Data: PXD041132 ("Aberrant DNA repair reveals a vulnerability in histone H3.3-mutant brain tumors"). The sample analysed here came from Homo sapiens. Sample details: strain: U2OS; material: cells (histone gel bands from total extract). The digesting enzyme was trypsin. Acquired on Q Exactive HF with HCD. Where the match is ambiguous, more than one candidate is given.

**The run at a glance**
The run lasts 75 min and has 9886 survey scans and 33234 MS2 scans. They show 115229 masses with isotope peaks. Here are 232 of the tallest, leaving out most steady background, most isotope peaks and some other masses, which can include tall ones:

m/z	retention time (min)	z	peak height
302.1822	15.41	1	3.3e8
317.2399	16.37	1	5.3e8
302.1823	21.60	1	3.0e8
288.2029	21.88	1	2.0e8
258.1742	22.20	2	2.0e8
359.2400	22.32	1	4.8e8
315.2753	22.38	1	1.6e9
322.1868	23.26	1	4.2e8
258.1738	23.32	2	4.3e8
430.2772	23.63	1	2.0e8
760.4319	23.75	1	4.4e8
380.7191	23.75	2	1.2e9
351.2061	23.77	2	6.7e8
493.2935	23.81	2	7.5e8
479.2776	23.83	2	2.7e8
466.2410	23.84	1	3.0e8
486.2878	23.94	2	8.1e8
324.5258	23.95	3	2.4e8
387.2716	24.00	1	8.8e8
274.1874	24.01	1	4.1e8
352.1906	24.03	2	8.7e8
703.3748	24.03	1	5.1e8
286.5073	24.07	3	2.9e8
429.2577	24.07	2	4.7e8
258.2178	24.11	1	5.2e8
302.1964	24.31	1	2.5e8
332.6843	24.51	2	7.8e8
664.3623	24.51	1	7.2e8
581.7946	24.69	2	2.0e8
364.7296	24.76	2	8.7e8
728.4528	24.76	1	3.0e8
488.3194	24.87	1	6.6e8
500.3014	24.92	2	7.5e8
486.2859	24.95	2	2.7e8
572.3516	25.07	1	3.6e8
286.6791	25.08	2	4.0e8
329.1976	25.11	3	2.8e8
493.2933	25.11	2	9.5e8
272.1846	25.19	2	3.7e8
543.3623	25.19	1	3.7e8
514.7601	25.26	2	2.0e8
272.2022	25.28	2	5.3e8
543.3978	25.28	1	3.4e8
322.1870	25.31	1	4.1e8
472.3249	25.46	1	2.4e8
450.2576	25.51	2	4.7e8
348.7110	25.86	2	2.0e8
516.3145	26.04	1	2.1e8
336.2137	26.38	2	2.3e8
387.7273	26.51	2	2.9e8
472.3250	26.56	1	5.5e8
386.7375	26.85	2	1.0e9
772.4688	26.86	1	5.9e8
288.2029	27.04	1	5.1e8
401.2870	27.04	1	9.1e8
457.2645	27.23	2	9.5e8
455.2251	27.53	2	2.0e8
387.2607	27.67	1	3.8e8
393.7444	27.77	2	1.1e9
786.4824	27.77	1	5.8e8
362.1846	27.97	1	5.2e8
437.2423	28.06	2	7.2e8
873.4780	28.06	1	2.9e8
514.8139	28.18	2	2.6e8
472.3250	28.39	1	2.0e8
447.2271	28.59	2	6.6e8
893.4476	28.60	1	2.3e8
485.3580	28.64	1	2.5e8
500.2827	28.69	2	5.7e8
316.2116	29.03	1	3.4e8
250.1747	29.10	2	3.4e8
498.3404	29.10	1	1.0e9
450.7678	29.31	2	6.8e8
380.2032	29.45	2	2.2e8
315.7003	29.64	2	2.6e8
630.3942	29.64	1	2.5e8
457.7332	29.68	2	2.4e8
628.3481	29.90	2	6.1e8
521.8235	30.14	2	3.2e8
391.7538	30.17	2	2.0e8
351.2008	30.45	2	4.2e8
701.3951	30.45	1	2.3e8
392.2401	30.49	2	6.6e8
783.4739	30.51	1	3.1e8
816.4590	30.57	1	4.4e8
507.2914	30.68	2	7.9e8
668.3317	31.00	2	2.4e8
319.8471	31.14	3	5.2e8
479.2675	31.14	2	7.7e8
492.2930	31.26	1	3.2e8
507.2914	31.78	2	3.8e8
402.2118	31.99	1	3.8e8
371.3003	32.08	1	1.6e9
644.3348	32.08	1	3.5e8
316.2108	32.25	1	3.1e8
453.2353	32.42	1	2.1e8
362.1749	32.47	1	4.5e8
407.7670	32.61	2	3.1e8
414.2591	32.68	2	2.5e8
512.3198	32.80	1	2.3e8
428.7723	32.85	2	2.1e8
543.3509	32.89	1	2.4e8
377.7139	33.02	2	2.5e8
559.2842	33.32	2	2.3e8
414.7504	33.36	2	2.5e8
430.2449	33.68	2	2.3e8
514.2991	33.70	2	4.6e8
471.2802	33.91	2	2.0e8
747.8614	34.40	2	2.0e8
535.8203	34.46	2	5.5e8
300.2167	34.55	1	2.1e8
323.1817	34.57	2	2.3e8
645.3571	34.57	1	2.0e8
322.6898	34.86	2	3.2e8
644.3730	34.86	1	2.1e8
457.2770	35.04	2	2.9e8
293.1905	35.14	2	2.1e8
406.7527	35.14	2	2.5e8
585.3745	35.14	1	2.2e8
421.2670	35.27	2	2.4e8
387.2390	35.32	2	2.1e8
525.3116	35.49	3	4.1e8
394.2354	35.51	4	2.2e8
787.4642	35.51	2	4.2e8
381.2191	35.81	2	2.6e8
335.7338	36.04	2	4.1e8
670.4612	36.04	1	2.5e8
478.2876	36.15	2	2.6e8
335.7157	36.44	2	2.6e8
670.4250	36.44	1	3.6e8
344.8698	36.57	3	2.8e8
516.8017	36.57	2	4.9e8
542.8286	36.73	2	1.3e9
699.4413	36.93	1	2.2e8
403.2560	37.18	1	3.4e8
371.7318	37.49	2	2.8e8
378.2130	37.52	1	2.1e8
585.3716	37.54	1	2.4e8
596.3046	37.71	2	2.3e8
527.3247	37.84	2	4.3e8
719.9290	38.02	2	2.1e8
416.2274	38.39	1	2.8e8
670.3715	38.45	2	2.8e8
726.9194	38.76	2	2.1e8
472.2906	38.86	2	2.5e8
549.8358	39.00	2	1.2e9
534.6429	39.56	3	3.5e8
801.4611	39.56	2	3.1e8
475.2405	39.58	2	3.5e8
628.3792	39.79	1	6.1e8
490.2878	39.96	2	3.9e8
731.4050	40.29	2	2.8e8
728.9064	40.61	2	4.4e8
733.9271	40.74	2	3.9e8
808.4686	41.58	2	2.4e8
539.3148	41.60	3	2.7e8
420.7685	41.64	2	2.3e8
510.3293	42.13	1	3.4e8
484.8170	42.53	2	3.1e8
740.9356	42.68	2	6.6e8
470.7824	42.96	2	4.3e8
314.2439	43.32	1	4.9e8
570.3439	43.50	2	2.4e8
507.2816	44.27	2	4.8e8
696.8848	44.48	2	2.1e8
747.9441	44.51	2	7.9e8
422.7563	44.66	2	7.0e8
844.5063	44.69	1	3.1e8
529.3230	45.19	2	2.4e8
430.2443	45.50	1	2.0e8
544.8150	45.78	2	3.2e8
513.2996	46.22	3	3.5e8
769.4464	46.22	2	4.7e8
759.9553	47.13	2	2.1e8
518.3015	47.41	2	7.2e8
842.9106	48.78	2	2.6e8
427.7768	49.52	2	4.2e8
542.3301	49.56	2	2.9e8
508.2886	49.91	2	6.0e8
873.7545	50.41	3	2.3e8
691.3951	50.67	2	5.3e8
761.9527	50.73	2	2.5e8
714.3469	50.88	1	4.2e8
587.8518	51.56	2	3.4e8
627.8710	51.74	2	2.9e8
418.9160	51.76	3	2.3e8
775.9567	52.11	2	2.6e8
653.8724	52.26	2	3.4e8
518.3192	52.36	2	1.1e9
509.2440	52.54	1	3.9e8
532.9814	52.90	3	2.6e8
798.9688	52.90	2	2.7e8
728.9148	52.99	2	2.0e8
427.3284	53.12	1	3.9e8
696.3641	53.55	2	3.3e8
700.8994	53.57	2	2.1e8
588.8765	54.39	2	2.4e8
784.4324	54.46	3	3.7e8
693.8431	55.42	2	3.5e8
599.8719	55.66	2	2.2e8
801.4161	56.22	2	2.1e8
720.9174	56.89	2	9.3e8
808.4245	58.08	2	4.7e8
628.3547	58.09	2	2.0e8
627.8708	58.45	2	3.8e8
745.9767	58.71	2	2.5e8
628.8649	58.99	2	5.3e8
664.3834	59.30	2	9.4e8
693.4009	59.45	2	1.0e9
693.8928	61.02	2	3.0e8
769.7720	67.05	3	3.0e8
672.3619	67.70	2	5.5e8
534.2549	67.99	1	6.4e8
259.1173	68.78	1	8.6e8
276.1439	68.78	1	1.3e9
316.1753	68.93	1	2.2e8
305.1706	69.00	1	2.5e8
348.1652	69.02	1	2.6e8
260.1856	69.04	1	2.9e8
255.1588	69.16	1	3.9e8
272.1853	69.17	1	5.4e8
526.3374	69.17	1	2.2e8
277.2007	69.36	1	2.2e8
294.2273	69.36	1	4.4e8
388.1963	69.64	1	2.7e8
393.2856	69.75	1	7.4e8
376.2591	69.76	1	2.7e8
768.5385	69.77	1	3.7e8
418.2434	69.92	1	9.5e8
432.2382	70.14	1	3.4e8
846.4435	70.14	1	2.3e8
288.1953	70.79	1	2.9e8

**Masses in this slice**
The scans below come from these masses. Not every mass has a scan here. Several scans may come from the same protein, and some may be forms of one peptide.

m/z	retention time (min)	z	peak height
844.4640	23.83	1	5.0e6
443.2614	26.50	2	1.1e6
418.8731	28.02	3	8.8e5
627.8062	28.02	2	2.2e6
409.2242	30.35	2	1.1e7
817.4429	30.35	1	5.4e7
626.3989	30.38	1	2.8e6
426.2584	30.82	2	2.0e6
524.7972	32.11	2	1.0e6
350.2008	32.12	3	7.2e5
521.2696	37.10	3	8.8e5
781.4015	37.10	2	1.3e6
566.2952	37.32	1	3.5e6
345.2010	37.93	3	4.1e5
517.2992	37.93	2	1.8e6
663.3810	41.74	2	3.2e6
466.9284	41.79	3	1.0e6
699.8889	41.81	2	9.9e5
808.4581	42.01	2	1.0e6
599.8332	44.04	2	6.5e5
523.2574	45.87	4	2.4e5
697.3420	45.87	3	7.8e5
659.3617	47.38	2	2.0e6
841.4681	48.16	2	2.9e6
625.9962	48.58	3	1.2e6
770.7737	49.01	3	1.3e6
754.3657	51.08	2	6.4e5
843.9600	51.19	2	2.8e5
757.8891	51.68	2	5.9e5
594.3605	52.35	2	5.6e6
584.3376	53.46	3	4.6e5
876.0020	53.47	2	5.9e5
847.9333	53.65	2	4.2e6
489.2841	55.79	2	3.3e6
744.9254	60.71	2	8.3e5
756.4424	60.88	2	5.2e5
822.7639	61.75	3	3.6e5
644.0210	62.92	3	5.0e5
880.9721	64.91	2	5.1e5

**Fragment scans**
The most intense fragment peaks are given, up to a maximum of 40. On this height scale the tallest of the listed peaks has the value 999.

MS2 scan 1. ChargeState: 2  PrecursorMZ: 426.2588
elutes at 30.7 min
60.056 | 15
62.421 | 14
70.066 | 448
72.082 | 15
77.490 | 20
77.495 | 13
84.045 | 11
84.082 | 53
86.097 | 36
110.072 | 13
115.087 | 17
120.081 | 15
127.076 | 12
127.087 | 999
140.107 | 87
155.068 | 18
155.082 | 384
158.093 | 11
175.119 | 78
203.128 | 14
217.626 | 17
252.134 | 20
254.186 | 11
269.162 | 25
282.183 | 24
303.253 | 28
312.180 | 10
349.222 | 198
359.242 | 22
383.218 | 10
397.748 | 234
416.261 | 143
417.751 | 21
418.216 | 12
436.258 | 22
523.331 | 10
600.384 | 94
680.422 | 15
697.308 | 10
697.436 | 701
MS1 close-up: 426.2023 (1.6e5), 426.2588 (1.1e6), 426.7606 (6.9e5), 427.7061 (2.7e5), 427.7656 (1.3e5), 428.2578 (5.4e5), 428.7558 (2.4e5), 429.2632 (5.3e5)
Best candidate: GPPK[+56.0262]GK[+56.0262]R (confidence 90%)
Peak annotations: [(175.12, "y(1)"), (359.24, "y(2)"), (416.26, "y(3)"), (600.38, "y(4)"), (697.44, "y(5)"), (349.22, "y(5)(2+)"), (397.75, "y(6)(2+)"), (155.08, "b(2)"), (252.13, "b(3)"), (436.26, "b(4)"), (158.09, "y(1)-NH3"), (127.09, "a(2)"), (417.75, "precursor-NH3(2+)"), (254.19, "PK[+56.0262]-CO internal"), (282.18, "PK[+56.0262] internal"), (70.07, "Imm-P")]

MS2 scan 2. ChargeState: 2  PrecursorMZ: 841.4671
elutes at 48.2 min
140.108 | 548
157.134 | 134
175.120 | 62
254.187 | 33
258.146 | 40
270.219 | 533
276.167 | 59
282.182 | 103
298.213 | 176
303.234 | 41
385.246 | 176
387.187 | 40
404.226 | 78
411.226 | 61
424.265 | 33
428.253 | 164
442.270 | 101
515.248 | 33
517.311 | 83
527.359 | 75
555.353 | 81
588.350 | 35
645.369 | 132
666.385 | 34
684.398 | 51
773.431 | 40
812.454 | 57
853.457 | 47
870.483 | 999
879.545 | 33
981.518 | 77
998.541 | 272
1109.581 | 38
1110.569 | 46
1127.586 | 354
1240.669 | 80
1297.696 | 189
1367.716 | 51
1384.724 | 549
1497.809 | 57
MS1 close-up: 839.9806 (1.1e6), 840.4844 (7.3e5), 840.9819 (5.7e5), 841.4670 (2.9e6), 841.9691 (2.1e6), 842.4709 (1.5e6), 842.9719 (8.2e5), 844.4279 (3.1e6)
Best candidate: K[+56.0262]LSGLEQPQGALQTR (confidence 85%) or [+56.0262]-KLSGLEQPQGALQTR (confidence 5%)
The peaks do not settle the modification site.
Peak annotations (best match): [(175.12, "y(1)"), (276.17, "y(2)"), (404.23, "y(3)"), (517.31, "y(4)"), (588.35, "y(5)"), (645.37, "y(6)"), (773.43, "y(7)"), (870.48, "y(8)"), (998.54, "y(9)"), (1127.59, "y(10)"), (1240.67, "y(11)"), (1297.70, "y(12)"), (1384.72, "y(13)"), (1497.81, "y(14)"), (298.21, "b(2)"), (385.25, "b(3)"), (442.27, "b(4)"), (555.35, "b(5)"), (684.40, "b(6)"), (812.45, "b(7)"), (853.46, "y(8)-NH3"), (981.52, "y(9)-NH3"), (1109.58, "y(10)-H2O"), (666.39, "b(6)-H2O"), (157.13, "a(1)"), (270.22, "a(2)"), (527.36, "a(5)"), (258.15, "LSG internal"), (387.19, "SGLE internal")]

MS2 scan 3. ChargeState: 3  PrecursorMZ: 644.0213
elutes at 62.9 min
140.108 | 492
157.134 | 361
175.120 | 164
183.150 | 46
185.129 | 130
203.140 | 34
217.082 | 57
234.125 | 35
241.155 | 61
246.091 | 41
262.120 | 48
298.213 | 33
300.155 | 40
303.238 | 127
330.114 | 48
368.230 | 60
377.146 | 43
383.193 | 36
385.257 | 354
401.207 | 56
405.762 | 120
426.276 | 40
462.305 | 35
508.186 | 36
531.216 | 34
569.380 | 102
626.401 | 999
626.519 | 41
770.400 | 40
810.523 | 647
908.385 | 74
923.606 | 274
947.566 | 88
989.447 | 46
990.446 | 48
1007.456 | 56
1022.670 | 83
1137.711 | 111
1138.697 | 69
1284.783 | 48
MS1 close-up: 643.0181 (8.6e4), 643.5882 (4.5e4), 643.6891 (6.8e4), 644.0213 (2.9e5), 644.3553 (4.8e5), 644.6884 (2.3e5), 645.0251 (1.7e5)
Best candidate: ALDTMNFDVIK[+56.0262]GK[+56.0262]PIR (confidence 90%)
Peak annotations: [(175.12, "y(1)"), (385.26, "y(3)"), (569.38, "y(4)"), (626.40, "y(5)"), (810.52, "y(6)"), (405.76, "y(6)(2+)"), (923.61, "y(7)"), (462.31, "y(7)(2+)"), (1022.67, "y(8)"), (1137.71, "y(9)"), (1284.78, "y(10)"), (185.13, "b(2)"), (300.16, "b(3)"), (401.21, "b(4)"), (908.39, "b(8)"), (1007.46, "b(9)"), (368.23, "y(3)-NH3"), (383.19, "b(4)-H2O"), (989.45, "b(9)-H2O"), (157.13, "a(2)"), (217.08, "DT internal"), (234.13, "NF-CO internal"), (246.09, "MN internal"), (262.12, "NF internal"), (298.21, "IK[+56.0262] internal"), (377.15, "NFD internal"), (426.28, "K[+56.0262]GK[+56.0262] internal"), (508.19, "MNFD internal"), (990.45, "b(9)-H2O+i")]

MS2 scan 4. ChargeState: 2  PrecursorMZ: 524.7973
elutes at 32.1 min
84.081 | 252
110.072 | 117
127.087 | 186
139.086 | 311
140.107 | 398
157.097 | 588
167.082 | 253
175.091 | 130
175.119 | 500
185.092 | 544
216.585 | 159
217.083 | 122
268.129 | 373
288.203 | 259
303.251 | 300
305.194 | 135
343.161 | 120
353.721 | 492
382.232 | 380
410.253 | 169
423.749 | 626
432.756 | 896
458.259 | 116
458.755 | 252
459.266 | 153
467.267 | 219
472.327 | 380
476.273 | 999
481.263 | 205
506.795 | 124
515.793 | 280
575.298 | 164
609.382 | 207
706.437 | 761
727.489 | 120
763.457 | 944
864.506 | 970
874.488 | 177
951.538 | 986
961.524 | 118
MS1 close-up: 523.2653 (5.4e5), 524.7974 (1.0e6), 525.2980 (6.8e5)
Best candidate: PSTGPHK[+56.0262]LR (confidence 90%)
Peak annotations: [(175.12, "y(1)"), (288.20, "y(2)"), (472.33, "y(3)"), (609.38, "y(4)"), (305.19, "y(4)(2+)"), (706.44, "y(5)"), (353.72, "y(5)(2+)"), (763.46, "y(6)"), (382.23, "y(6)(2+)"), (864.51, "y(7)"), (432.76, "y(7)(2+)"), (951.54, "y(8)"), (476.27, "y(8)(2+)"), (185.09, "b(2)"), (343.16, "b(4)"), (423.75, "y(7)-H2O(2+)"), (467.27, "y(8)-H2O(2+)"), (167.08, "b(2)-H2O"), (268.13, "b(3)-H2O"), (157.10, "a(2)"), (515.79, "precursor-H2O(2+)"), (110.07, "Imm-H")]

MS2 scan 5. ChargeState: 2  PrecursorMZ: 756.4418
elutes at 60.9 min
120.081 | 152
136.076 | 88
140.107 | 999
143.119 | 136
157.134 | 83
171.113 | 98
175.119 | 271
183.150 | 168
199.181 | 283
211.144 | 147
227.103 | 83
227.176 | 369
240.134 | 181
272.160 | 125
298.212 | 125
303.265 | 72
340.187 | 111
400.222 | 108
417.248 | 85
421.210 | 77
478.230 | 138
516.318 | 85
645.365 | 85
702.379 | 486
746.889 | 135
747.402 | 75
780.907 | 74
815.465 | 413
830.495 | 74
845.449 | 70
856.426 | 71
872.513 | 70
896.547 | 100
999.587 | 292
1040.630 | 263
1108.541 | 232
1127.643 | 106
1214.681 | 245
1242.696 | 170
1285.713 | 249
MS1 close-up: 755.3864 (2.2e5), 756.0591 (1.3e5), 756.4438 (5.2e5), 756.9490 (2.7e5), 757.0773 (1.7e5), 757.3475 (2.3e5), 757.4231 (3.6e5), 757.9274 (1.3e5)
Best candidate: LLASQK[+56.0262]LGEVLER (confidence 90%)
Peak annotations: [(175.12, "y(1)"), (417.25, "y(3)"), (516.32, "y(4)"), (645.37, "y(5)"), (702.38, "y(6)"), (815.47, "y(7)"), (999.59, "y(8)"), (1127.64, "y(9)"), (1214.68, "y(10)"), (1285.71, "y(11)"), (227.18, "b(2)"), (298.21, "b(3)"), (400.22, "y(3)-NH3"), (199.18, "a(2)"), (143.12, "LG-CO internal"), (171.11, "LG internal"), (272.16, "LAS internal")]

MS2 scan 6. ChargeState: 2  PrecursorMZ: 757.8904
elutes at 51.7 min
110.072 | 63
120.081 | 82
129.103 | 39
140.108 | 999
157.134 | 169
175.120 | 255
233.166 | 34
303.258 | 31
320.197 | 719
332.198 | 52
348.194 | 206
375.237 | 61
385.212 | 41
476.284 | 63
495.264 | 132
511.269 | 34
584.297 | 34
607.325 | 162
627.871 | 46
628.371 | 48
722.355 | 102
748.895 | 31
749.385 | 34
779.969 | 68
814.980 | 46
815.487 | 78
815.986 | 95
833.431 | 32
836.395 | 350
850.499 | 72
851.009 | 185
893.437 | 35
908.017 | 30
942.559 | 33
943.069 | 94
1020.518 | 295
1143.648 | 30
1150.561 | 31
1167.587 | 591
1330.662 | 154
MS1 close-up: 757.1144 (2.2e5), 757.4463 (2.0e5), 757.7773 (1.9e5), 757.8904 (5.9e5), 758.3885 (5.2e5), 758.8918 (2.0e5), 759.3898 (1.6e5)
Best candidate: K[+56.0262]YFK[+56.0262]NDMTTVR (confidence 90%)
Peak annotations: [(175.12, "y(1)"), (375.24, "y(3)"), (476.28, "y(4)"), (607.33, "y(5)"), (722.36, "y(6)"), (836.40, "y(7)"), (1020.52, "y(8)"), (1167.59, "y(9)"), (584.30, "y(9)(2+)"), (1330.66, "y(10)"), (348.19, "b(2)"), (495.26, "b(3)"), (1150.56, "y(9)-NH3"), (157.13, "a(1)"), (320.20, "a(2)"), (332.20, "FK[+56.0262] internal"), (120.08, "Imm-F")]

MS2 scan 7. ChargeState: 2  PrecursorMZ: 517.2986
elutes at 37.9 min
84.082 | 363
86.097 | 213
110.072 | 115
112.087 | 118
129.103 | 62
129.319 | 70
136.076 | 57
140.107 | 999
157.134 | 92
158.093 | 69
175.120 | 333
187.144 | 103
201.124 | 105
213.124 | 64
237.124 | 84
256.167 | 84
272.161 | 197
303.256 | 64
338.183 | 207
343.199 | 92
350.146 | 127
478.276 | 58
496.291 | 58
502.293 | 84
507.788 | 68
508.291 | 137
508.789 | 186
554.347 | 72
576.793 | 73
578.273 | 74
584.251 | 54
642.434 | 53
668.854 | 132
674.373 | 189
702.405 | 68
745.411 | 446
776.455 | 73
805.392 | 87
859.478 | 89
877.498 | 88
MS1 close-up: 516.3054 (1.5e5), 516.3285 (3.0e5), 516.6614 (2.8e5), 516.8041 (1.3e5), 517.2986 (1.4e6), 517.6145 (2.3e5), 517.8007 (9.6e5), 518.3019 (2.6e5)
Best candidate: SK[+56.0262]AGRVFGR (confidence 90%)
Peak annotations: [(175.12, "y(1)"), (478.28, "y(4)"), (272.16, "b(2)"), (343.20, "b(3)"), (859.48, "b(8)"), (158.09, "y(1)-NH3"), (674.37, "y(6)-NH3"), (745.41, "y(7)-NH3"), (508.29, "precursor-H2O(2+)"), (508.79, "precursor-NH3(2+)"), (112.09, "Imm-R-NH3")]

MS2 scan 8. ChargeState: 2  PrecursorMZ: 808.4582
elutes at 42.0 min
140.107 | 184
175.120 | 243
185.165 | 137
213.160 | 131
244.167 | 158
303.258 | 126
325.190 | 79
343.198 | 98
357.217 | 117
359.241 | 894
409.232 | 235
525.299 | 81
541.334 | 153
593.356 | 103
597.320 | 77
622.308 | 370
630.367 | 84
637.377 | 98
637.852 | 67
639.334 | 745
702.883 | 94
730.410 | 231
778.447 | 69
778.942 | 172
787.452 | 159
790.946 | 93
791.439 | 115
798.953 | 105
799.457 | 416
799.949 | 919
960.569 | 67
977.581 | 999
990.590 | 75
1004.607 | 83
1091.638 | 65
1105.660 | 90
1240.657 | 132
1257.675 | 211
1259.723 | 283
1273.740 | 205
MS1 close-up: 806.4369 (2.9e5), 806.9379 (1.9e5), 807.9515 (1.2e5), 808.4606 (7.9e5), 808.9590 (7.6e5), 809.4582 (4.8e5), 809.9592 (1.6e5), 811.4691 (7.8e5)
Best candidate: RRPNDPVPIPDK[+56.0262]R (confidence 40%)
Peak annotations: [(175.12, "y(1)"), (359.24, "y(2)"), (977.58, "y(8)"), (730.41, "y(12)(2+)"), (639.33, "b(5)"), (1257.68, "b(11)"), (622.31, "b(5)-NH3"), (1240.66, "b(11)-NH3"), (799.46, "precursor-H2O(2+)"), (799.95, "precursor-NH3(2+)")]

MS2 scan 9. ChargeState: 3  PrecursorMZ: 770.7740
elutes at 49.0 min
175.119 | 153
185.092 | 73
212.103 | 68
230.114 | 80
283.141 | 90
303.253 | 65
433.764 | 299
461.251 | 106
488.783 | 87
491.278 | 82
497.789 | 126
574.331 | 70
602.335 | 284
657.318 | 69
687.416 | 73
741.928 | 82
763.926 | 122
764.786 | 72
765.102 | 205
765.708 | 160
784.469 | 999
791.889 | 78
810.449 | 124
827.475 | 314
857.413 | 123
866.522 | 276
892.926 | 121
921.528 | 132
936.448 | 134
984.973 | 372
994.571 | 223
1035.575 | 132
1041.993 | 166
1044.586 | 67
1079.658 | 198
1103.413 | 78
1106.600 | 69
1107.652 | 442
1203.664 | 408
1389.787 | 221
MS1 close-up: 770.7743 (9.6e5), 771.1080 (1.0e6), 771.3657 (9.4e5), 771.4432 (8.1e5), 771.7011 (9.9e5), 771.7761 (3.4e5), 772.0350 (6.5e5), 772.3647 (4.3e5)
Best candidate: QVRPVTEK[+56.0262]LPANHPLLTGQR (confidence 90%)
Peak annotations: [(175.12, "y(1)"), (461.25, "y(4)"), (574.33, "y(5)"), (687.42, "y(6)"), (784.47, "y(7)"), (921.53, "y(8)"), (1035.58, "y(9)"), (1106.60, "y(10)"), (1203.66, "y(11)"), (602.34, "y(11)(2+)"), (810.45, "b(7)"), (994.57, "b(8)"), (497.79, "b(8)(2+)"), (1107.65, "b(9)"), (1389.79, "b(12)"), (763.93, "b(13)(2+)"), (741.93, "y(13)-H2O(2+)"), (488.78, "b(8)-H2O(2+)"), (1079.66, "a(9)"), (765.10, "precursor-NH3(3+)"), (283.14, "PAN internal")]

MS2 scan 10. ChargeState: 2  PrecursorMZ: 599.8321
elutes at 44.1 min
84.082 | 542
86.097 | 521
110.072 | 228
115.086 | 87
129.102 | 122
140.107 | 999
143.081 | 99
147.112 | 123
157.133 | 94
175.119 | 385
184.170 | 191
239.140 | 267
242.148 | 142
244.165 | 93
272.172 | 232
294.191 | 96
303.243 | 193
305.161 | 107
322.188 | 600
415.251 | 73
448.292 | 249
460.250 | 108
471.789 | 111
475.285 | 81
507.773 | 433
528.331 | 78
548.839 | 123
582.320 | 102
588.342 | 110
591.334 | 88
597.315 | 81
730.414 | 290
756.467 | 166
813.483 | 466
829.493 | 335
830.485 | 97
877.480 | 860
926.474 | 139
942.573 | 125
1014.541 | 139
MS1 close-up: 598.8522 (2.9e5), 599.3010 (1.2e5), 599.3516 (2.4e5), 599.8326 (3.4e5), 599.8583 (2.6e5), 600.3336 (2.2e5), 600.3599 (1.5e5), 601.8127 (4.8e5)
Best candidate: K[+56.0262]HFEK[+56.0262]LER (confidence 90%)
Peak annotations: [(175.12, "y(1)"), (730.41, "y(5)"), (877.48, "y(6)"), (1014.54, "y(7)"), (507.77, "y(7)(2+)"), (322.19, "b(2)"), (305.16, "b(2)-NH3"), (157.13, "a(1)"), (294.19, "a(2)"), (86.10, "Imm-L/I"), (110.07, "Imm-H")]

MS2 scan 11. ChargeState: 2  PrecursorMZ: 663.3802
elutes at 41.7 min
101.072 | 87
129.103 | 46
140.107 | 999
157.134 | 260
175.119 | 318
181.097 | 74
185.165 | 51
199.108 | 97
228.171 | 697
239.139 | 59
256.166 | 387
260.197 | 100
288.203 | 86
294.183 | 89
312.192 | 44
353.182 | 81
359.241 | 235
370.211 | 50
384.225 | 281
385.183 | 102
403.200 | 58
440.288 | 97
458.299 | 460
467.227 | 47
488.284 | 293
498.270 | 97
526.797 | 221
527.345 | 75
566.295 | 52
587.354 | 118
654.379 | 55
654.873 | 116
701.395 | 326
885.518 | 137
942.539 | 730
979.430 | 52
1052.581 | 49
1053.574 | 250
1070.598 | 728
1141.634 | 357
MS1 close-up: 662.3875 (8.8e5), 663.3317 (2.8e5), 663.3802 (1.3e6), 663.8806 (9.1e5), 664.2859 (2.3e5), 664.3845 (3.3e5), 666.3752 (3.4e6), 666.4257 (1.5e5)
Best candidate: K[+56.0262]AQGK[+56.0262]NVEAIR (confidence 75%) or [+56.0262]-KAQGK[+56.0262]NVEAIR (confidence 15%)
The peaks do not settle the modification site.
Peak annotations (best match): [(175.12, "y(1)"), (288.20, "y(2)"), (359.24, "y(3)"), (488.28, "y(4)"), (587.35, "y(5)"), (294.18, "y(5)(2+)"), (701.40, "y(6)"), (885.52, "y(7)"), (942.54, "y(8)"), (1070.60, "y(9)"), (1141.63, "y(10)"), (256.17, "b(2)"), (384.23, "b(3)"), (370.21, "b(6)(2+)"), (1052.58, "y(9)-H2O"), (1053.57, "y(9)-NH3"), (526.80, "y(9)-H2O(2+)"), (239.14, "b(2)-NH3"), (157.13, "a(1)"), (228.17, "a(2)"), (654.38, "precursor-H2O(2+)"), (654.87, "precursor-NH3(2+)"), (101.07, "Imm-Q")]

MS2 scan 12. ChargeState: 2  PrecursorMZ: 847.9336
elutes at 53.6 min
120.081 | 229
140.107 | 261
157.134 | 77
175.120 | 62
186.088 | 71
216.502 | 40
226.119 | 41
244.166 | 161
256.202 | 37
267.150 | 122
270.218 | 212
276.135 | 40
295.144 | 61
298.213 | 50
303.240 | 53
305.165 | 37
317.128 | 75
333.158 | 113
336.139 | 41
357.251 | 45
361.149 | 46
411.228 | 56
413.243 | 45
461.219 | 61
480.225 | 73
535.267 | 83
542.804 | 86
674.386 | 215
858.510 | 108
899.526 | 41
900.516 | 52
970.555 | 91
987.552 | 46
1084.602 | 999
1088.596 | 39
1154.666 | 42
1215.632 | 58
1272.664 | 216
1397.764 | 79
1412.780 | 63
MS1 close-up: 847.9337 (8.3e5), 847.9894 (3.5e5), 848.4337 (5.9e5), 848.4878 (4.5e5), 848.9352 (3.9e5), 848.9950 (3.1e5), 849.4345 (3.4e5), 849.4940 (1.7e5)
Best candidate: FFQGMPEK[+56.0262]PTTTVR (confidence 90%)
Peak annotations: [(175.12, "y(1)"), (674.39, "y(6)"), (858.51, "y(7)"), (987.55, "y(8)"), (1084.60, "y(9)"), (542.80, "y(9)(2+)"), (1215.63, "y(10)"), (1272.66, "y(11)"), (295.14, "b(2)"), (480.23, "b(4)"), (267.15, "a(2)"), (186.09, "QG internal"), (276.14, "FQ internal"), (317.13, "QGM internal"), (333.16, "FQG internal"), (411.23, "PEK[+56.0262] internal"), (120.08, "Imm-F")]

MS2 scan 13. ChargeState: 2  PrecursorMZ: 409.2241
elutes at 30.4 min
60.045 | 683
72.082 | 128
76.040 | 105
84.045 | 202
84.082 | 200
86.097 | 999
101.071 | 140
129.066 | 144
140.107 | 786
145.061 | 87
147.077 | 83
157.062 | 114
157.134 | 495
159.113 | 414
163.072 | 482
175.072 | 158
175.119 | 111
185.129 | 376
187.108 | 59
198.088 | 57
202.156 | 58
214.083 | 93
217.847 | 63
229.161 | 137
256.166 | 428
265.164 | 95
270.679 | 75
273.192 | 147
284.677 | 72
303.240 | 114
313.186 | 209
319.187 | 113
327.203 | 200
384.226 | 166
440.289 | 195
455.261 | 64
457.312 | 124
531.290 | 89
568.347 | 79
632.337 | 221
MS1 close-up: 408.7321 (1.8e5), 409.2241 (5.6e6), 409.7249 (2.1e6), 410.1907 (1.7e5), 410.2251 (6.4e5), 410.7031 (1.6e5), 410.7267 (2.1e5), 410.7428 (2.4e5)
Best candidate: LAAK[+56.0262]QSSG (confidence 90%)
Peak annotations: [(76.04, "y(1)"), (163.07, "y(2)"), (185.13, "b(2)"), (256.17, "b(3)"), (440.29, "b(4)"), (568.35, "b(5)"), (284.68, "b(5)(2+)"), (145.06, "y(2)-H2O"), (319.19, "b(6)-H2O(2+)"), (157.13, "a(2)"), (147.08, "SS-CO internal"), (157.06, "SS-H2O internal"), (175.07, "SS internal"), (313.19, "K[+56.0262]Q internal"), (327.20, "AAK[+56.0262] internal"), (384.23, "AK[+56.0262]Q internal"), (455.26, "AAK[+56.0262]Q internal"), (60.05, "Imm-S"), (84.05, "Imm-Q-NH3"), (86.10, "Imm-L/I"), (101.07, "Imm-Q")]

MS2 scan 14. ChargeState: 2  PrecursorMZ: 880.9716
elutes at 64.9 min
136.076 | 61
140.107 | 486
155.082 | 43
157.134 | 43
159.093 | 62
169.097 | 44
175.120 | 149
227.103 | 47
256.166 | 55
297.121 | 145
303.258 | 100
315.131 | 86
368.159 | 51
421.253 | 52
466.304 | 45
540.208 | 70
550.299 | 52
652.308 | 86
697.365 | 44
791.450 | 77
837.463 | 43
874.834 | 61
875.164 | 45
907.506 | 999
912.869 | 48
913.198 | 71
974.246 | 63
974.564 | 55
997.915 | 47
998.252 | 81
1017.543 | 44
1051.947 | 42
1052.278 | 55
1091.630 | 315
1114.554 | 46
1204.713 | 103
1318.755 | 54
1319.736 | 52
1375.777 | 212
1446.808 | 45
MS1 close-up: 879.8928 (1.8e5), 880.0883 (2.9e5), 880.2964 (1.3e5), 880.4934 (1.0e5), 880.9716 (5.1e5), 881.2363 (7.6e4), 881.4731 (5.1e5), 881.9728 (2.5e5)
Best candidate: EANAGNLK[+56.0262]PLFEFVR (confidence 90%)
Peak annotations: [(175.12, "y(1)"), (421.25, "y(3)"), (550.30, "y(4)"), (697.37, "y(5)"), (907.51, "y(7)"), (1091.63, "y(8)"), (1204.71, "y(9)"), (1318.76, "y(10)"), (1375.78, "y(11)"), (1446.81, "y(12)"), (315.13, "b(3)"), (297.12, "b(3)-H2O"), (368.16, "b(4)-H2O"), (540.21, "b(6)-NH3"), (652.31, "b(7)-H2O")]

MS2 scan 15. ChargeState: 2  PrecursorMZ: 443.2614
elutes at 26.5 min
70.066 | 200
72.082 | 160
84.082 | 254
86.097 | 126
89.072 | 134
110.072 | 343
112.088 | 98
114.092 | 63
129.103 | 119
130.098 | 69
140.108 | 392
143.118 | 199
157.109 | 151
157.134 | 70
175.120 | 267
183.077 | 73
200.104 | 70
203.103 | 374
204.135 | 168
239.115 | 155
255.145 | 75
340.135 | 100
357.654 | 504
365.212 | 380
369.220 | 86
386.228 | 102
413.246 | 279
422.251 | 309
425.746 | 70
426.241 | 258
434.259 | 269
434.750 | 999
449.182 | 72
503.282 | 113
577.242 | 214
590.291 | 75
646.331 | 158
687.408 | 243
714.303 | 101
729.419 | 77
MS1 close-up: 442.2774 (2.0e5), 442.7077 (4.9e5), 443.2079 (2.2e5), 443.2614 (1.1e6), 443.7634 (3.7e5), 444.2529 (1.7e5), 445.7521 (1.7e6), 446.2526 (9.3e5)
Best candidate: FRRGPPR (confidence 90%)
Peak annotations: [(175.12, "y(1)"), (369.22, "y(3)"), (426.24, "y(4)"), (157.11, "y(1)-H2O"), (255.15, "y(2)-NH3"), (434.26, "precursor-H2O(2+)"), (434.75, "precursor-NH3(2+)"), (70.07, "Imm-P"), (112.09, "Imm-R-NH3")]

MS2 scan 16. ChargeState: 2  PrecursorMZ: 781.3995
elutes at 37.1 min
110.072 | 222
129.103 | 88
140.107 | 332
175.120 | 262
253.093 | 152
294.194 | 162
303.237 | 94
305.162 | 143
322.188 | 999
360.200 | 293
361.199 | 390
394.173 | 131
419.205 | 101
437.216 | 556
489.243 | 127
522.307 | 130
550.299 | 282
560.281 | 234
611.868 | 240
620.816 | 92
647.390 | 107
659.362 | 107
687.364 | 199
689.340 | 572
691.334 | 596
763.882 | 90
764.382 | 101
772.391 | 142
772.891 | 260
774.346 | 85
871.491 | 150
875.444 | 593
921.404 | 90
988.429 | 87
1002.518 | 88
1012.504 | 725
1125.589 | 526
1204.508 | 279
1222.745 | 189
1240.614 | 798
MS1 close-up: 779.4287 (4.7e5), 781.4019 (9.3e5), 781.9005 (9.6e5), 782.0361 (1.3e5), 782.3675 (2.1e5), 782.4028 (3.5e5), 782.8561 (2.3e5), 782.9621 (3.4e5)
Best candidate: K[+56.0262]HDLHK[+56.0262]MAEANR (confidence 85%)
Peak annotations: [(175.12, "y(1)"), (360.20, "y(3)"), (489.24, "y(4)"), (560.28, "y(5)"), (875.44, "y(7)"), (1012.50, "y(8)"), (1125.59, "y(9)"), (1240.61, "y(10)"), (620.82, "y(10)(2+)"), (689.34, "y(11)(2+)"), (322.19, "b(2)"), (437.22, "b(3)"), (550.30, "b(4)"), (687.36, "b(5)"), (1002.52, "b(7)"), (305.16, "b(2)-NH3"), (419.21, "b(3)-H2O"), (294.19, "a(2)"), (522.31, "a(4)"), (659.36, "a(5)"), (772.39, "precursor-H2O(2+)"), (772.89, "precursor-NH3(2+)"), (253.09, "HD internal"), (110.07, "Imm-H")]

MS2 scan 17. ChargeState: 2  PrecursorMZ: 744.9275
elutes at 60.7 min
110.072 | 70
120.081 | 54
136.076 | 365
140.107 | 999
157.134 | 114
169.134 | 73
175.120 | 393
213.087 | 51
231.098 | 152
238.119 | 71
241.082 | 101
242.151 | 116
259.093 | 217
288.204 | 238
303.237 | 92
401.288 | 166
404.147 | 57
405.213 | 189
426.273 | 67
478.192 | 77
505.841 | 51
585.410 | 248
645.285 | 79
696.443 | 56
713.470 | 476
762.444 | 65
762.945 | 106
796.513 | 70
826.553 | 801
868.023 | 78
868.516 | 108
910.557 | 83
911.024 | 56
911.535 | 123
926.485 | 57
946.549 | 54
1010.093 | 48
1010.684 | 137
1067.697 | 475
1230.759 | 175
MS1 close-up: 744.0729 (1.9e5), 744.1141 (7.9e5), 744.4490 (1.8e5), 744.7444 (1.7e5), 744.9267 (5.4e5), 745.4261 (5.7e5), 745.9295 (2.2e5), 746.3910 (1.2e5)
Best candidate: EEYGK[+56.0262]LQK[+56.0262]ILR (confidence 90%)
Peak annotations: [(175.12, "y(1)"), (288.20, "y(2)"), (401.29, "y(3)"), (585.41, "y(4)"), (713.47, "y(5)"), (826.55, "y(6)"), (1010.68, "y(7)"), (505.84, "y(7)(2+)"), (1067.70, "y(8)"), (1230.76, "y(9)"), (259.09, "b(2)"), (696.44, "y(5)-NH3"), (241.08, "b(2)-H2O"), (404.15, "b(3)-H2O"), (645.29, "b(5)-H2O"), (231.10, "a(2)"), (242.15, "GK[+56.0262] internal"), (405.21, "YGK[+56.0262] internal"), (426.27, "K[+56.0262]LQ internal"), (136.08, "Imm-Y")]

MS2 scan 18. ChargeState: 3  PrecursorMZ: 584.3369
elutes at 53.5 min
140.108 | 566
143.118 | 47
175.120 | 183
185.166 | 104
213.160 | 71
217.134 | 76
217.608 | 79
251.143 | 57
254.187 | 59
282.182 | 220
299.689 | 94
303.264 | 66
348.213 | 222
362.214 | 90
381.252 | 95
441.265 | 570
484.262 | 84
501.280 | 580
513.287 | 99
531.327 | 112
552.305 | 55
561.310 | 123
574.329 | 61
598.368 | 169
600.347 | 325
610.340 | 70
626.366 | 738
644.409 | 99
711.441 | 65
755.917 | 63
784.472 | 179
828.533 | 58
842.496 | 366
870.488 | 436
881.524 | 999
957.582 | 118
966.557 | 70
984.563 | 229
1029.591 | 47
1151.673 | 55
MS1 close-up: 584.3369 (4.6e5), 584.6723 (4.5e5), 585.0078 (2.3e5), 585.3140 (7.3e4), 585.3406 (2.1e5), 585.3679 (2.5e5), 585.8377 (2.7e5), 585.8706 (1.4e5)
Best candidate: LRGEGLPFPK[+56.0262]VPTQR (confidence 90%)
Peak annotations: [(175.12, "y(1)"), (501.28, "y(4)"), (251.14, "y(4)(2+)"), (600.35, "y(5)"), (784.47, "y(6)"), (881.52, "y(7)"), (441.27, "y(7)(2+)"), (513.29, "b(5)"), (626.37, "b(6)"), (362.21, "b(7)(2+)"), (870.49, "b(8)"), (1151.67, "b(10)"), (598.37, "a(6)"), (842.50, "a(8)"), (254.19, "PK[+56.0262]-CO internal"), (282.18, "PK[+56.0262] internal"), (381.25, "PK[+56.0262]V internal")]

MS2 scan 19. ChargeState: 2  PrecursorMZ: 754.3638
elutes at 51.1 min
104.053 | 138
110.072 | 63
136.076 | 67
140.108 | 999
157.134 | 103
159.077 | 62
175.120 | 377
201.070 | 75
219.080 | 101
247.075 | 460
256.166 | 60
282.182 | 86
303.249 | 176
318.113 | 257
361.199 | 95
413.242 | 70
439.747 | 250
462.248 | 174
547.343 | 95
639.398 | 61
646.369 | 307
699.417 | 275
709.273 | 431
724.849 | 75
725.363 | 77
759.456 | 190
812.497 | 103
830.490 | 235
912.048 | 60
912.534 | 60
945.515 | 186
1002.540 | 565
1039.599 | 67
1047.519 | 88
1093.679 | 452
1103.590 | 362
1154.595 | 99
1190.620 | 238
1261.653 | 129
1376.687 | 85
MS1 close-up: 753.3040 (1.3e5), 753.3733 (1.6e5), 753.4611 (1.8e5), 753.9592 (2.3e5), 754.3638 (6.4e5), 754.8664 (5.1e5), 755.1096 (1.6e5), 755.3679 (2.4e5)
Best candidate: MDASTGDAIK[+56.0262]TWR (confidence 90%)
Peak annotations: [(175.12, "y(1)"), (361.20, "y(2)"), (462.25, "y(3)"), (646.37, "y(4)"), (759.46, "y(5)"), (830.49, "y(6)"), (945.52, "y(7)"), (1002.54, "y(8)"), (1103.59, "y(9)"), (1190.62, "y(10)"), (1261.65, "y(11)"), (1376.69, "y(12)"), (247.08, "b(2)"), (318.11, "b(3)"), (219.08, "a(2)"), (159.08, "AS internal"), (104.05, "Imm-M")]

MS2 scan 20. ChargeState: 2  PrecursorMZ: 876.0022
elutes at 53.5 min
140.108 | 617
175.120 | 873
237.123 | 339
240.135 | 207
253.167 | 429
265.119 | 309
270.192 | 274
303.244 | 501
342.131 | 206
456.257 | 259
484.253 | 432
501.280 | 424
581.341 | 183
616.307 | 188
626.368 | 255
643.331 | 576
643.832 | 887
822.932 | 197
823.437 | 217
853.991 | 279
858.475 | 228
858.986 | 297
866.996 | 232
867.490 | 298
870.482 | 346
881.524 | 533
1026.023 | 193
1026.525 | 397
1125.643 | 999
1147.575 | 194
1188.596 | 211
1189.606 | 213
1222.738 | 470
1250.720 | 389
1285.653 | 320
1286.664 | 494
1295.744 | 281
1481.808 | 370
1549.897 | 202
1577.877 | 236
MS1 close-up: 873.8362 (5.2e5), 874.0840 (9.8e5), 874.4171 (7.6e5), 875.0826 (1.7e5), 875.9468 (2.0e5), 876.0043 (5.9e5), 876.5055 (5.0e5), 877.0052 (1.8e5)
Best candidate: LRGEGLPFPK[+56.0262]VPTQR (confidence 35%)
Peak annotations: [(175.12, "y(1)"), (501.28, "y(4)"), (881.52, "y(7)"), (1125.64, "y(9)"), (1295.74, "y(11)"), (1481.81, "y(13)"), (270.19, "b(2)"), (456.26, "b(4)"), (626.37, "b(6)"), (870.48, "b(8)"), (1250.72, "b(11)"), (484.25, "y(4)-NH3"), (253.17, "b(2)-NH3"), (1222.74, "a(11)"), (867.00, "precursor-H2O(2+)"), (867.49, "precursor-NH3(2+)")]

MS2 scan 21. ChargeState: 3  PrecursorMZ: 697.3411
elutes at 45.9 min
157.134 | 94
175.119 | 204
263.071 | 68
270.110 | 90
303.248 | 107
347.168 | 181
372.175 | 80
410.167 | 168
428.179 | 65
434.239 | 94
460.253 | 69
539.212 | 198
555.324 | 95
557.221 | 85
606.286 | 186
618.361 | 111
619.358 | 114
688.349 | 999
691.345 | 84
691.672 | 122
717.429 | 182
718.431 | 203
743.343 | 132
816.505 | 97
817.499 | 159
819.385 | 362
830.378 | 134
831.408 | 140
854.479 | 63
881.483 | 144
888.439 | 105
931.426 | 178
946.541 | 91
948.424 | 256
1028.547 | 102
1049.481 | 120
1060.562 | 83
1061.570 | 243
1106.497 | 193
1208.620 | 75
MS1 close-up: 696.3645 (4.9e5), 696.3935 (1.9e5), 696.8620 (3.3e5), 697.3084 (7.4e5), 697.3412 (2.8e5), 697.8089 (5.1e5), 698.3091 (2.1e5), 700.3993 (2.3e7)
Best candidate: VSLRAPQEFMTSHSEAGSR (confidence 90%)
Peak annotations: [(175.12, "y(1)"), (606.29, "y(6)"), (743.34, "y(7)"), (372.18, "y(7)(2+)"), (830.38, "y(8)"), (931.43, "y(9)"), (881.48, "b(8)"), (1028.55, "b(9)"), (691.35, "precursor-H2O(3+)"), (691.67, "precursor-NH3(3+)")]

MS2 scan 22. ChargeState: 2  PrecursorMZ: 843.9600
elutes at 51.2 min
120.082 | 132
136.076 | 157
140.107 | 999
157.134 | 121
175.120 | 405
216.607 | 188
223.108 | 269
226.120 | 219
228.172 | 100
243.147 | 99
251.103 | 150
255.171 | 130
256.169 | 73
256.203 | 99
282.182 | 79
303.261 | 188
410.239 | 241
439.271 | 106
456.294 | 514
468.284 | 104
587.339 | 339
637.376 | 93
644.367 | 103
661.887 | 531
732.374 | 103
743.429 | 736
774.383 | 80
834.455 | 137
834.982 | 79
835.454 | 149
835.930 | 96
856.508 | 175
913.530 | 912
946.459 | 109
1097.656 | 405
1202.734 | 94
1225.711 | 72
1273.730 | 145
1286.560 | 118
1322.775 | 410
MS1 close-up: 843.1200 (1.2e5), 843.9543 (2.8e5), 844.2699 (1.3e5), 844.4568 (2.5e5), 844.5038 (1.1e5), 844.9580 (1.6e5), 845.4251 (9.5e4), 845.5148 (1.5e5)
Best candidate: SYNPQK[+56.0262]GIGVMPK[+56.0262]R (confidence 90%)
Peak annotations: [(175.12, "y(1)"), (456.29, "y(3)"), (587.34, "y(4)"), (743.43, "y(6)"), (856.51, "y(7)"), (913.53, "y(8)"), (1097.66, "y(9)"), (1225.71, "y(10)"), (1322.78, "y(11)"), (661.89, "y(11)(2+)"), (251.10, "b(2)"), (774.38, "b(6)"), (439.27, "y(3)-NH3"), (223.11, "a(2)"), (835.45, "precursor-NH3(2+)"), (226.12, "PQ internal"), (282.18, "PK[+56.0262] internal"), (410.24, "PQK[+56.0262] internal"), (136.08, "Imm-Y")]

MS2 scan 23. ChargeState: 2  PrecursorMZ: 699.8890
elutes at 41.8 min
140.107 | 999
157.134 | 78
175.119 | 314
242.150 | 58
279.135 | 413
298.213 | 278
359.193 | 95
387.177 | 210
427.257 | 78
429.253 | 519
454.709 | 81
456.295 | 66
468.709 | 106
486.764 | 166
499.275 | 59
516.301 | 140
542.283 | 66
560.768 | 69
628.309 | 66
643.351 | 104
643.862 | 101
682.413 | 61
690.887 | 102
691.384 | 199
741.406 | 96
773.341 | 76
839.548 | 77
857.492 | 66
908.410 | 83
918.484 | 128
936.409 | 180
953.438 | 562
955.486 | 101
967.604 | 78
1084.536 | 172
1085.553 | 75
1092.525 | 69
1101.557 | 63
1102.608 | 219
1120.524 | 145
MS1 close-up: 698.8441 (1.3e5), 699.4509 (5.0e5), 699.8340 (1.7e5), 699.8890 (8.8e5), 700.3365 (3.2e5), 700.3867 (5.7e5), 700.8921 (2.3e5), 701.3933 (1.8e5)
Best candidate: LK[+56.0262]EDVLEQRGR (confidence 90%)
Peak annotations: [(175.12, "y(1)"), (516.30, "y(4)"), (857.49, "y(7)"), (429.25, "y(7)(2+)"), (486.76, "y(8)(2+)"), (1101.56, "y(9)"), (643.35, "y(10)(2+)"), (298.21, "b(2)"), (427.26, "b(3)"), (542.28, "b(4)"), (499.28, "y(4)-NH3"), (628.31, "y(5)-NH3"), (741.41, "y(6)-NH3"), (955.49, "y(8)-NH3"), (1084.54, "y(9)-NH3"), (690.89, "precursor-H2O(2+)"), (691.38, "precursor-NH3(2+)")]

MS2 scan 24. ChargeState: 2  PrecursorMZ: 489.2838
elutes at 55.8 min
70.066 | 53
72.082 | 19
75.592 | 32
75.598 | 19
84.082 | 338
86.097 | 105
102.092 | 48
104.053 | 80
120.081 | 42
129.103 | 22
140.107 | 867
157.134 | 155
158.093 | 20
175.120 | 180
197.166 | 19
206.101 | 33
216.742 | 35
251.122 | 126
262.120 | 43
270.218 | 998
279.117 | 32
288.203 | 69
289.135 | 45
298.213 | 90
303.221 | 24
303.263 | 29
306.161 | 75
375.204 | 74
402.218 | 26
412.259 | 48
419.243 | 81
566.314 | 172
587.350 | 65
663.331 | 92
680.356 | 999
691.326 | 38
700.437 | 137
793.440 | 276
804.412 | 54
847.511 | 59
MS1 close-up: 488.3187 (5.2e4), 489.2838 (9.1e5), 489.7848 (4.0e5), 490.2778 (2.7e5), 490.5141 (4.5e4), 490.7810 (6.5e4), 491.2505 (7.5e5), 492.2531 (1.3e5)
Best candidate: K[+56.0262]INFLMR (confidence 90%)
Peak annotations: [(175.12, "y(1)"), (306.16, "y(2)"), (419.24, "y(3)"), (566.31, "y(4)"), (680.36, "y(5)"), (793.44, "y(6)"), (298.21, "b(2)"), (412.26, "b(3)"), (158.09, "y(1)-NH3"), (289.14, "y(2)-NH3"), (402.22, "y(3)-NH3"), (663.33, "y(5)-NH3"), (157.13, "a(1)"), (270.22, "a(2)"), (262.12, "NF internal"), (375.20, "INF internal"), (86.10, "Imm-L/I"), (104.05, "Imm-M"), (120.08, "Imm-F")]

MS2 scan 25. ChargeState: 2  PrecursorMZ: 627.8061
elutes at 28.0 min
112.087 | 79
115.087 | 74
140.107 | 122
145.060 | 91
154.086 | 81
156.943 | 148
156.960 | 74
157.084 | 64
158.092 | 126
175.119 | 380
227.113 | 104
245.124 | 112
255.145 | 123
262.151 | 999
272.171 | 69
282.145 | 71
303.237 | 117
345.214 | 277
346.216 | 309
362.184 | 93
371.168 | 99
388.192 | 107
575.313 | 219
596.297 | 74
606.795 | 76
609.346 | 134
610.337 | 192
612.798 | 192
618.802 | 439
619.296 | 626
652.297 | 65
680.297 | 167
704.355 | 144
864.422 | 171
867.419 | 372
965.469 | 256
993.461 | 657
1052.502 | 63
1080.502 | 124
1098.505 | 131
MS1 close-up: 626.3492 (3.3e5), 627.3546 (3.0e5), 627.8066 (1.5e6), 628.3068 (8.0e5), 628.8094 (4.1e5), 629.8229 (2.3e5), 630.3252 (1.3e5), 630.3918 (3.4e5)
Best candidate: SGSRYEK[+56.0262]ESR (confidence 90%)
Peak annotations: [(175.12, "y(1)"), (262.15, "y(2)"), (575.31, "y(4)"), (704.36, "y(5)"), (867.42, "y(6)"), (145.06, "b(2)"), (388.19, "b(4)"), (680.30, "b(6)"), (864.42, "b(7)"), (993.46, "b(8)"), (1080.50, "b(9)"), (158.09, "y(1)-NH3"), (245.12, "y(2)-NH3"), (371.17, "b(4)-NH3"), (965.47, "a(8)"), (1052.50, "a(9)"), (618.80, "precursor-H2O(2+)"), (619.30, "precursor-NH3(2+)"), (112.09, "Imm-R-NH3")]

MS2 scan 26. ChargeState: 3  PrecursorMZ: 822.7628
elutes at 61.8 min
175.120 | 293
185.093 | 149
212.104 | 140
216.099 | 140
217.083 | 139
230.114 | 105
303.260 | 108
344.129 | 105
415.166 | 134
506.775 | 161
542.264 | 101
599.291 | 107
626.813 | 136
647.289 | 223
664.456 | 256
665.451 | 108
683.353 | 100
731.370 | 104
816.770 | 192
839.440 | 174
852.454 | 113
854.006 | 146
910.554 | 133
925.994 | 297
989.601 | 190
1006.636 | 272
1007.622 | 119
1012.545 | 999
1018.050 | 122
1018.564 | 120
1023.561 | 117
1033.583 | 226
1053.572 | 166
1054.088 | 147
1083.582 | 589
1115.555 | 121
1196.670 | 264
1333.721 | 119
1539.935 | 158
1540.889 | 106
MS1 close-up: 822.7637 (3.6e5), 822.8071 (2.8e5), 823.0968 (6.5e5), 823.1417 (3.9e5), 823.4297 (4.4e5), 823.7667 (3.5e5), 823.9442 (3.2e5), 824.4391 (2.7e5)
Best candidate: QTMAK[+56.0262]FLQEHLAPK[+56.0262]AQEIDR (confidence 90%)
Peak annotations: [(175.12, "y(1)"), (731.37, "y(6)"), (1012.55, "y(8)"), (506.78, "y(8)(2+)"), (1083.58, "y(9)"), (1196.67, "y(10)"), (1333.72, "y(11)"), (852.45, "y(14)(2+)"), (925.99, "y(15)(2+)"), (1018.05, "y(16)(2+)"), (1053.57, "y(17)(2+)"), (230.11, "b(2)"), (212.10, "b(2)-H2O"), (344.13, "b(3)-NH3"), (415.17, "b(4)-NH3"), (599.29, "b(5)-NH3"), (1115.56, "b(9)-H2O"), (626.81, "b(10)-H2O(2+)"), (683.35, "b(11)-H2O(2+)"), (816.77, "precursor-H2O(3+)")]

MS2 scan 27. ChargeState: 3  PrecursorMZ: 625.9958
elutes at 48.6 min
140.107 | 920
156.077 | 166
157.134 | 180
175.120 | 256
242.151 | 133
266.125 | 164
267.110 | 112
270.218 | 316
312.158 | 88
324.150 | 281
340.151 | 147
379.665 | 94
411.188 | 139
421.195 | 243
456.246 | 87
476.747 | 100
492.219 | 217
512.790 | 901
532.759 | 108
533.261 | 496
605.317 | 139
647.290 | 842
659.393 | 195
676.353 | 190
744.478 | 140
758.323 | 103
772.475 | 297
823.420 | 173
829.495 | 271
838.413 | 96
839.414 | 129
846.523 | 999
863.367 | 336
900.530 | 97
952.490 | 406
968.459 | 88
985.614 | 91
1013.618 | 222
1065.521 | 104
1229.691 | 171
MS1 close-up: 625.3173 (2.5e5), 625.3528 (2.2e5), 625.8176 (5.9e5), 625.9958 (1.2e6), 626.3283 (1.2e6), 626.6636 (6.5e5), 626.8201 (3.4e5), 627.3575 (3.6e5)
Best candidate: ILREFLGK[+56.0262]SEPEHQH (confidence 90%)
Peak annotations: [(156.08, "y(1)"), (421.20, "y(3)"), (647.29, "y(5)"), (324.15, "y(5)(2+)"), (863.37, "y(7)"), (659.39, "b(5)"), (772.48, "b(6)"), (829.50, "b(7)"), (1013.62, "b(8)"), (1229.69, "b(10)"), (266.13, "y(2)-H2O"), (267.11, "y(2)-NH3"), (758.32, "y(6)-H2O"), (379.67, "y(6)-H2O(2+)"), (744.48, "a(6)"), (492.22, "PEHQ internal")]

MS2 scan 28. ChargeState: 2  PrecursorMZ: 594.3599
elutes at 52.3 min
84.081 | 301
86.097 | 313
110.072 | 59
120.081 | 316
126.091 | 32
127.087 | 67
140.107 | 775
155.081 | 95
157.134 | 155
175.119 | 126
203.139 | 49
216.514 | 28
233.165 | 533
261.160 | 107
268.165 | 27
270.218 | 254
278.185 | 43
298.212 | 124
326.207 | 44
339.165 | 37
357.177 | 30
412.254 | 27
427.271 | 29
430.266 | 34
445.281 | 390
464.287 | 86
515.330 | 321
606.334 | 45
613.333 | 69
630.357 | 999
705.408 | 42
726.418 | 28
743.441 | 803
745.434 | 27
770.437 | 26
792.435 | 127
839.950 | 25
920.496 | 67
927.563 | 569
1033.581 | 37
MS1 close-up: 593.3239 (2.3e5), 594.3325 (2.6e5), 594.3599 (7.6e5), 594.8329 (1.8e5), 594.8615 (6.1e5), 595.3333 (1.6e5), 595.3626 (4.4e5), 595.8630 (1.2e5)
Best candidate: FIK[+56.0262]IDGK[+56.0262]VR (confidence 65%) or FLK[+56.0262]IDGK[+56.0262]VR (confidence 25%)
The sequence fits with Ile and with Leu.
Peak annotations (best match): [(175.12, "y(1)"), (515.33, "y(4)"), (630.36, "y(5)"), (743.44, "y(6)"), (927.56, "y(7)"), (464.29, "y(7)(2+)"), (261.16, "b(2)"), (445.28, "b(3)"), (613.33, "y(5)-NH3"), (726.42, "y(6)-NH3"), (427.27, "b(3)-H2O"), (233.17, "a(2)"), (270.22, "IK[+56.0262]-CO internal"), (298.21, "IK[+56.0262] internal"), (357.18, "DGK[+56.0262] internal"), (86.10, "Imm-L/I"), (120.08, "Imm-F")]

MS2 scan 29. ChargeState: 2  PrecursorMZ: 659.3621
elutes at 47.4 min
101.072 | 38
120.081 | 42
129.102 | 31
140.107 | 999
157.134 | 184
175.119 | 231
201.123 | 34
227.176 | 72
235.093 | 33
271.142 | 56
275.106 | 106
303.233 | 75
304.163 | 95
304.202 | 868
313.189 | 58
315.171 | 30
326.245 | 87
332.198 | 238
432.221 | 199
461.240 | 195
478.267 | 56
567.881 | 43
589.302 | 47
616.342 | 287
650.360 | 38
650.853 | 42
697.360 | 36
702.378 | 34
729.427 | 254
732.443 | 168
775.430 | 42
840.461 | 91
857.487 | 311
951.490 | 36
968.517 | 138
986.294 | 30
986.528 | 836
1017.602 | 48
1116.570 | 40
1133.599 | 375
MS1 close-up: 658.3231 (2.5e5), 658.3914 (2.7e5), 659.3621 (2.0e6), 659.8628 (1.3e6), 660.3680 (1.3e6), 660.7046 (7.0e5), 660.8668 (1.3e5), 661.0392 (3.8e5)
Best candidate: K[+56.0262]FEQLK[+56.0262]QER (confidence 85%) or [+56.0262]-KFEQLK[+56.0262]QER (confidence 5%)
The peaks do not settle the modification site.
Peak annotations (best match): [(175.12, "y(1)"), (304.16, "y(2)"), (432.22, "y(3)"), (616.34, "y(4)"), (729.43, "y(5)"), (857.49, "y(6)"), (986.53, "y(7)"), (1133.60, "y(8)"), (332.20, "b(2)"), (461.24, "b(3)"), (589.30, "b(4)"), (702.38, "b(5)"), (840.46, "y(6)-NH3"), (968.52, "y(7)-H2O"), (1116.57, "y(8)-NH3"), (315.17, "b(2)-NH3"), (157.13, "a(1)"), (304.20, "a(2)"), (650.36, "precursor-H2O(2+)"), (650.85, "precursor-NH3(2+)"), (313.19, "K[+56.0262]Q internal"), (101.07, "Imm-Q"), (120.08, "Imm-F")]

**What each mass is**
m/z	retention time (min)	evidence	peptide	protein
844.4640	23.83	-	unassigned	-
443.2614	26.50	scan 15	FRRGPPR	YBX1
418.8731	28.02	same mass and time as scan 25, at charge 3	SGSRYEK[+56.0262]ESR	SRSF10
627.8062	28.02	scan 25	SGSRYEK[+56.0262]ESR	SRSF10
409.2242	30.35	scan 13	LAAK[+56.0262]QSSG	RPS4X (or a close relative)
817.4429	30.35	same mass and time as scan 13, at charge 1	LAAK[+56.0262]QSSG	RPS4X (or a close relative)
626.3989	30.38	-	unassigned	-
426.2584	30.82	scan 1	GPPK[+56.0262]GK[+56.0262]R	RBM8A
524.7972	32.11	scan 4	PSTGPHK[+56.0262]LR	RPS4X (or a close relative)
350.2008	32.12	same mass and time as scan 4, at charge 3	PSTGPHK[+56.0262]LR	RPS4X (or a close relative)
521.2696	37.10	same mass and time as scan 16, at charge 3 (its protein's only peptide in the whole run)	K[+56.0262]HDLHK[+56.0262]MAEANR	MRPS7 (rests on one peptide)
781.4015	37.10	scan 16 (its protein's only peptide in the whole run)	K[+56.0262]HDLHK[+56.0262]MAEANR	MRPS7 (rests on one peptide)
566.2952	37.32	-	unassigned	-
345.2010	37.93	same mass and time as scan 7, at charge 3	SK[+56.0262]AGRVFGR	ASL
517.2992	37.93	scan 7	SK[+56.0262]AGRVFGR	ASL
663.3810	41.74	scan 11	K[+56.0262]AQGK[+56.0262]NVEAIR (site uncertain)	EMC2
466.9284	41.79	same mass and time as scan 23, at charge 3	LK[+56.0262]EDVLEQRGR	RRP9
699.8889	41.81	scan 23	LK[+56.0262]EDVLEQRGR	RRP9
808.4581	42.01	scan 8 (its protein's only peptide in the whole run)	RRPNDPVPIPDK[+56.0262]R (only a guess)	SUDS3, if the peptide is right (rests on one peptide)
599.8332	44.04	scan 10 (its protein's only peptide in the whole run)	K[+56.0262]HFEK[+56.0262]LER	RRAGA (or a close relative) (rests on one peptide)
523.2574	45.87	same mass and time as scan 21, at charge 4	VSLRAPQEFMTSHSEAGSR	ADPGK
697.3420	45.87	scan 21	VSLRAPQEFMTSHSEAGSR	ADPGK
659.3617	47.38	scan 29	K[+56.0262]FEQLK[+56.0262]QER (site uncertain)	PABPC4
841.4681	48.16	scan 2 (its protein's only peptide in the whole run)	K[+56.0262]LSGLEQPQGALQTR (site uncertain)	WDR74 (rests on one peptide)
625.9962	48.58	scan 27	ILREFLGK[+56.0262]SEPEHQH	ABHD12
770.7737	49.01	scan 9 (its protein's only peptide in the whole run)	QVRPVTEK[+56.0262]LPANHPLLTGQR	ATP6V1A (rests on one peptide)
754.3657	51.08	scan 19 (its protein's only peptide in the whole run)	MDASTGDAIK[+56.0262]TWR	FERMT2 (rests on one peptide)
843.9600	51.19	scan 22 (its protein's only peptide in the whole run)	SYNPQK[+56.0262]GIGVMPK[+56.0262]R	CORO2A (rests on one peptide)
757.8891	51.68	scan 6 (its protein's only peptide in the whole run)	K[+56.0262]YFK[+56.0262]NDMTTVR	GXYLT1 (rests on one peptide)
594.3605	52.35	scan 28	FIK[+56.0262]IDGK[+56.0262]VR (I or L uncertain)	RPS4X (or a close relative)
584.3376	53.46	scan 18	LRGEGLPFPK[+56.0262]VPTQR	DNAJB5
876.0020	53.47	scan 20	LRGEGLPFPK[+56.0262]VPTQR (only a guess)	DNAJB5, if the peptide is right
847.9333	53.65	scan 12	FFQGMPEK[+56.0262]PTTTVR	MSH2
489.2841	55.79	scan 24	K[+56.0262]INFLMR	MRPS21
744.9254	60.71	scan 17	EEYGK[+56.0262]LQK[+56.0262]ILR	COPS2
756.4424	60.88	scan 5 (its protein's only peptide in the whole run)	LLASQK[+56.0262]LGEVLER	C8orf58 (rests on one peptide)
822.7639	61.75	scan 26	QTMAK[+56.0262]FLQEHLAPK[+56.0262]AQEIDR	IVD
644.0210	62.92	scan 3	ALDTMNFDVIK[+56.0262]GK[+56.0262]PIR	PABPC4
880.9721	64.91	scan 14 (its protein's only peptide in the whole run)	EANAGNLK[+56.0262]PLFEFVR	ELP6 (rests on one peptide)

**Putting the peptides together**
- Scans 3 and 29: 2 peptides of Polyadenylate-binding protein 4 (PABPC4, Q13310). These scans cover residues 68-83 and 279-287 of its 644 residues.
- Scans 4, 13 and 28: 3 peptides of Small ribosomal subunit protein eS4, X isoform (RPS4X, P62701). These scans cover residues 31-39, 69-77 and 256-263 of its 263 residues. Each could also come from a close relative.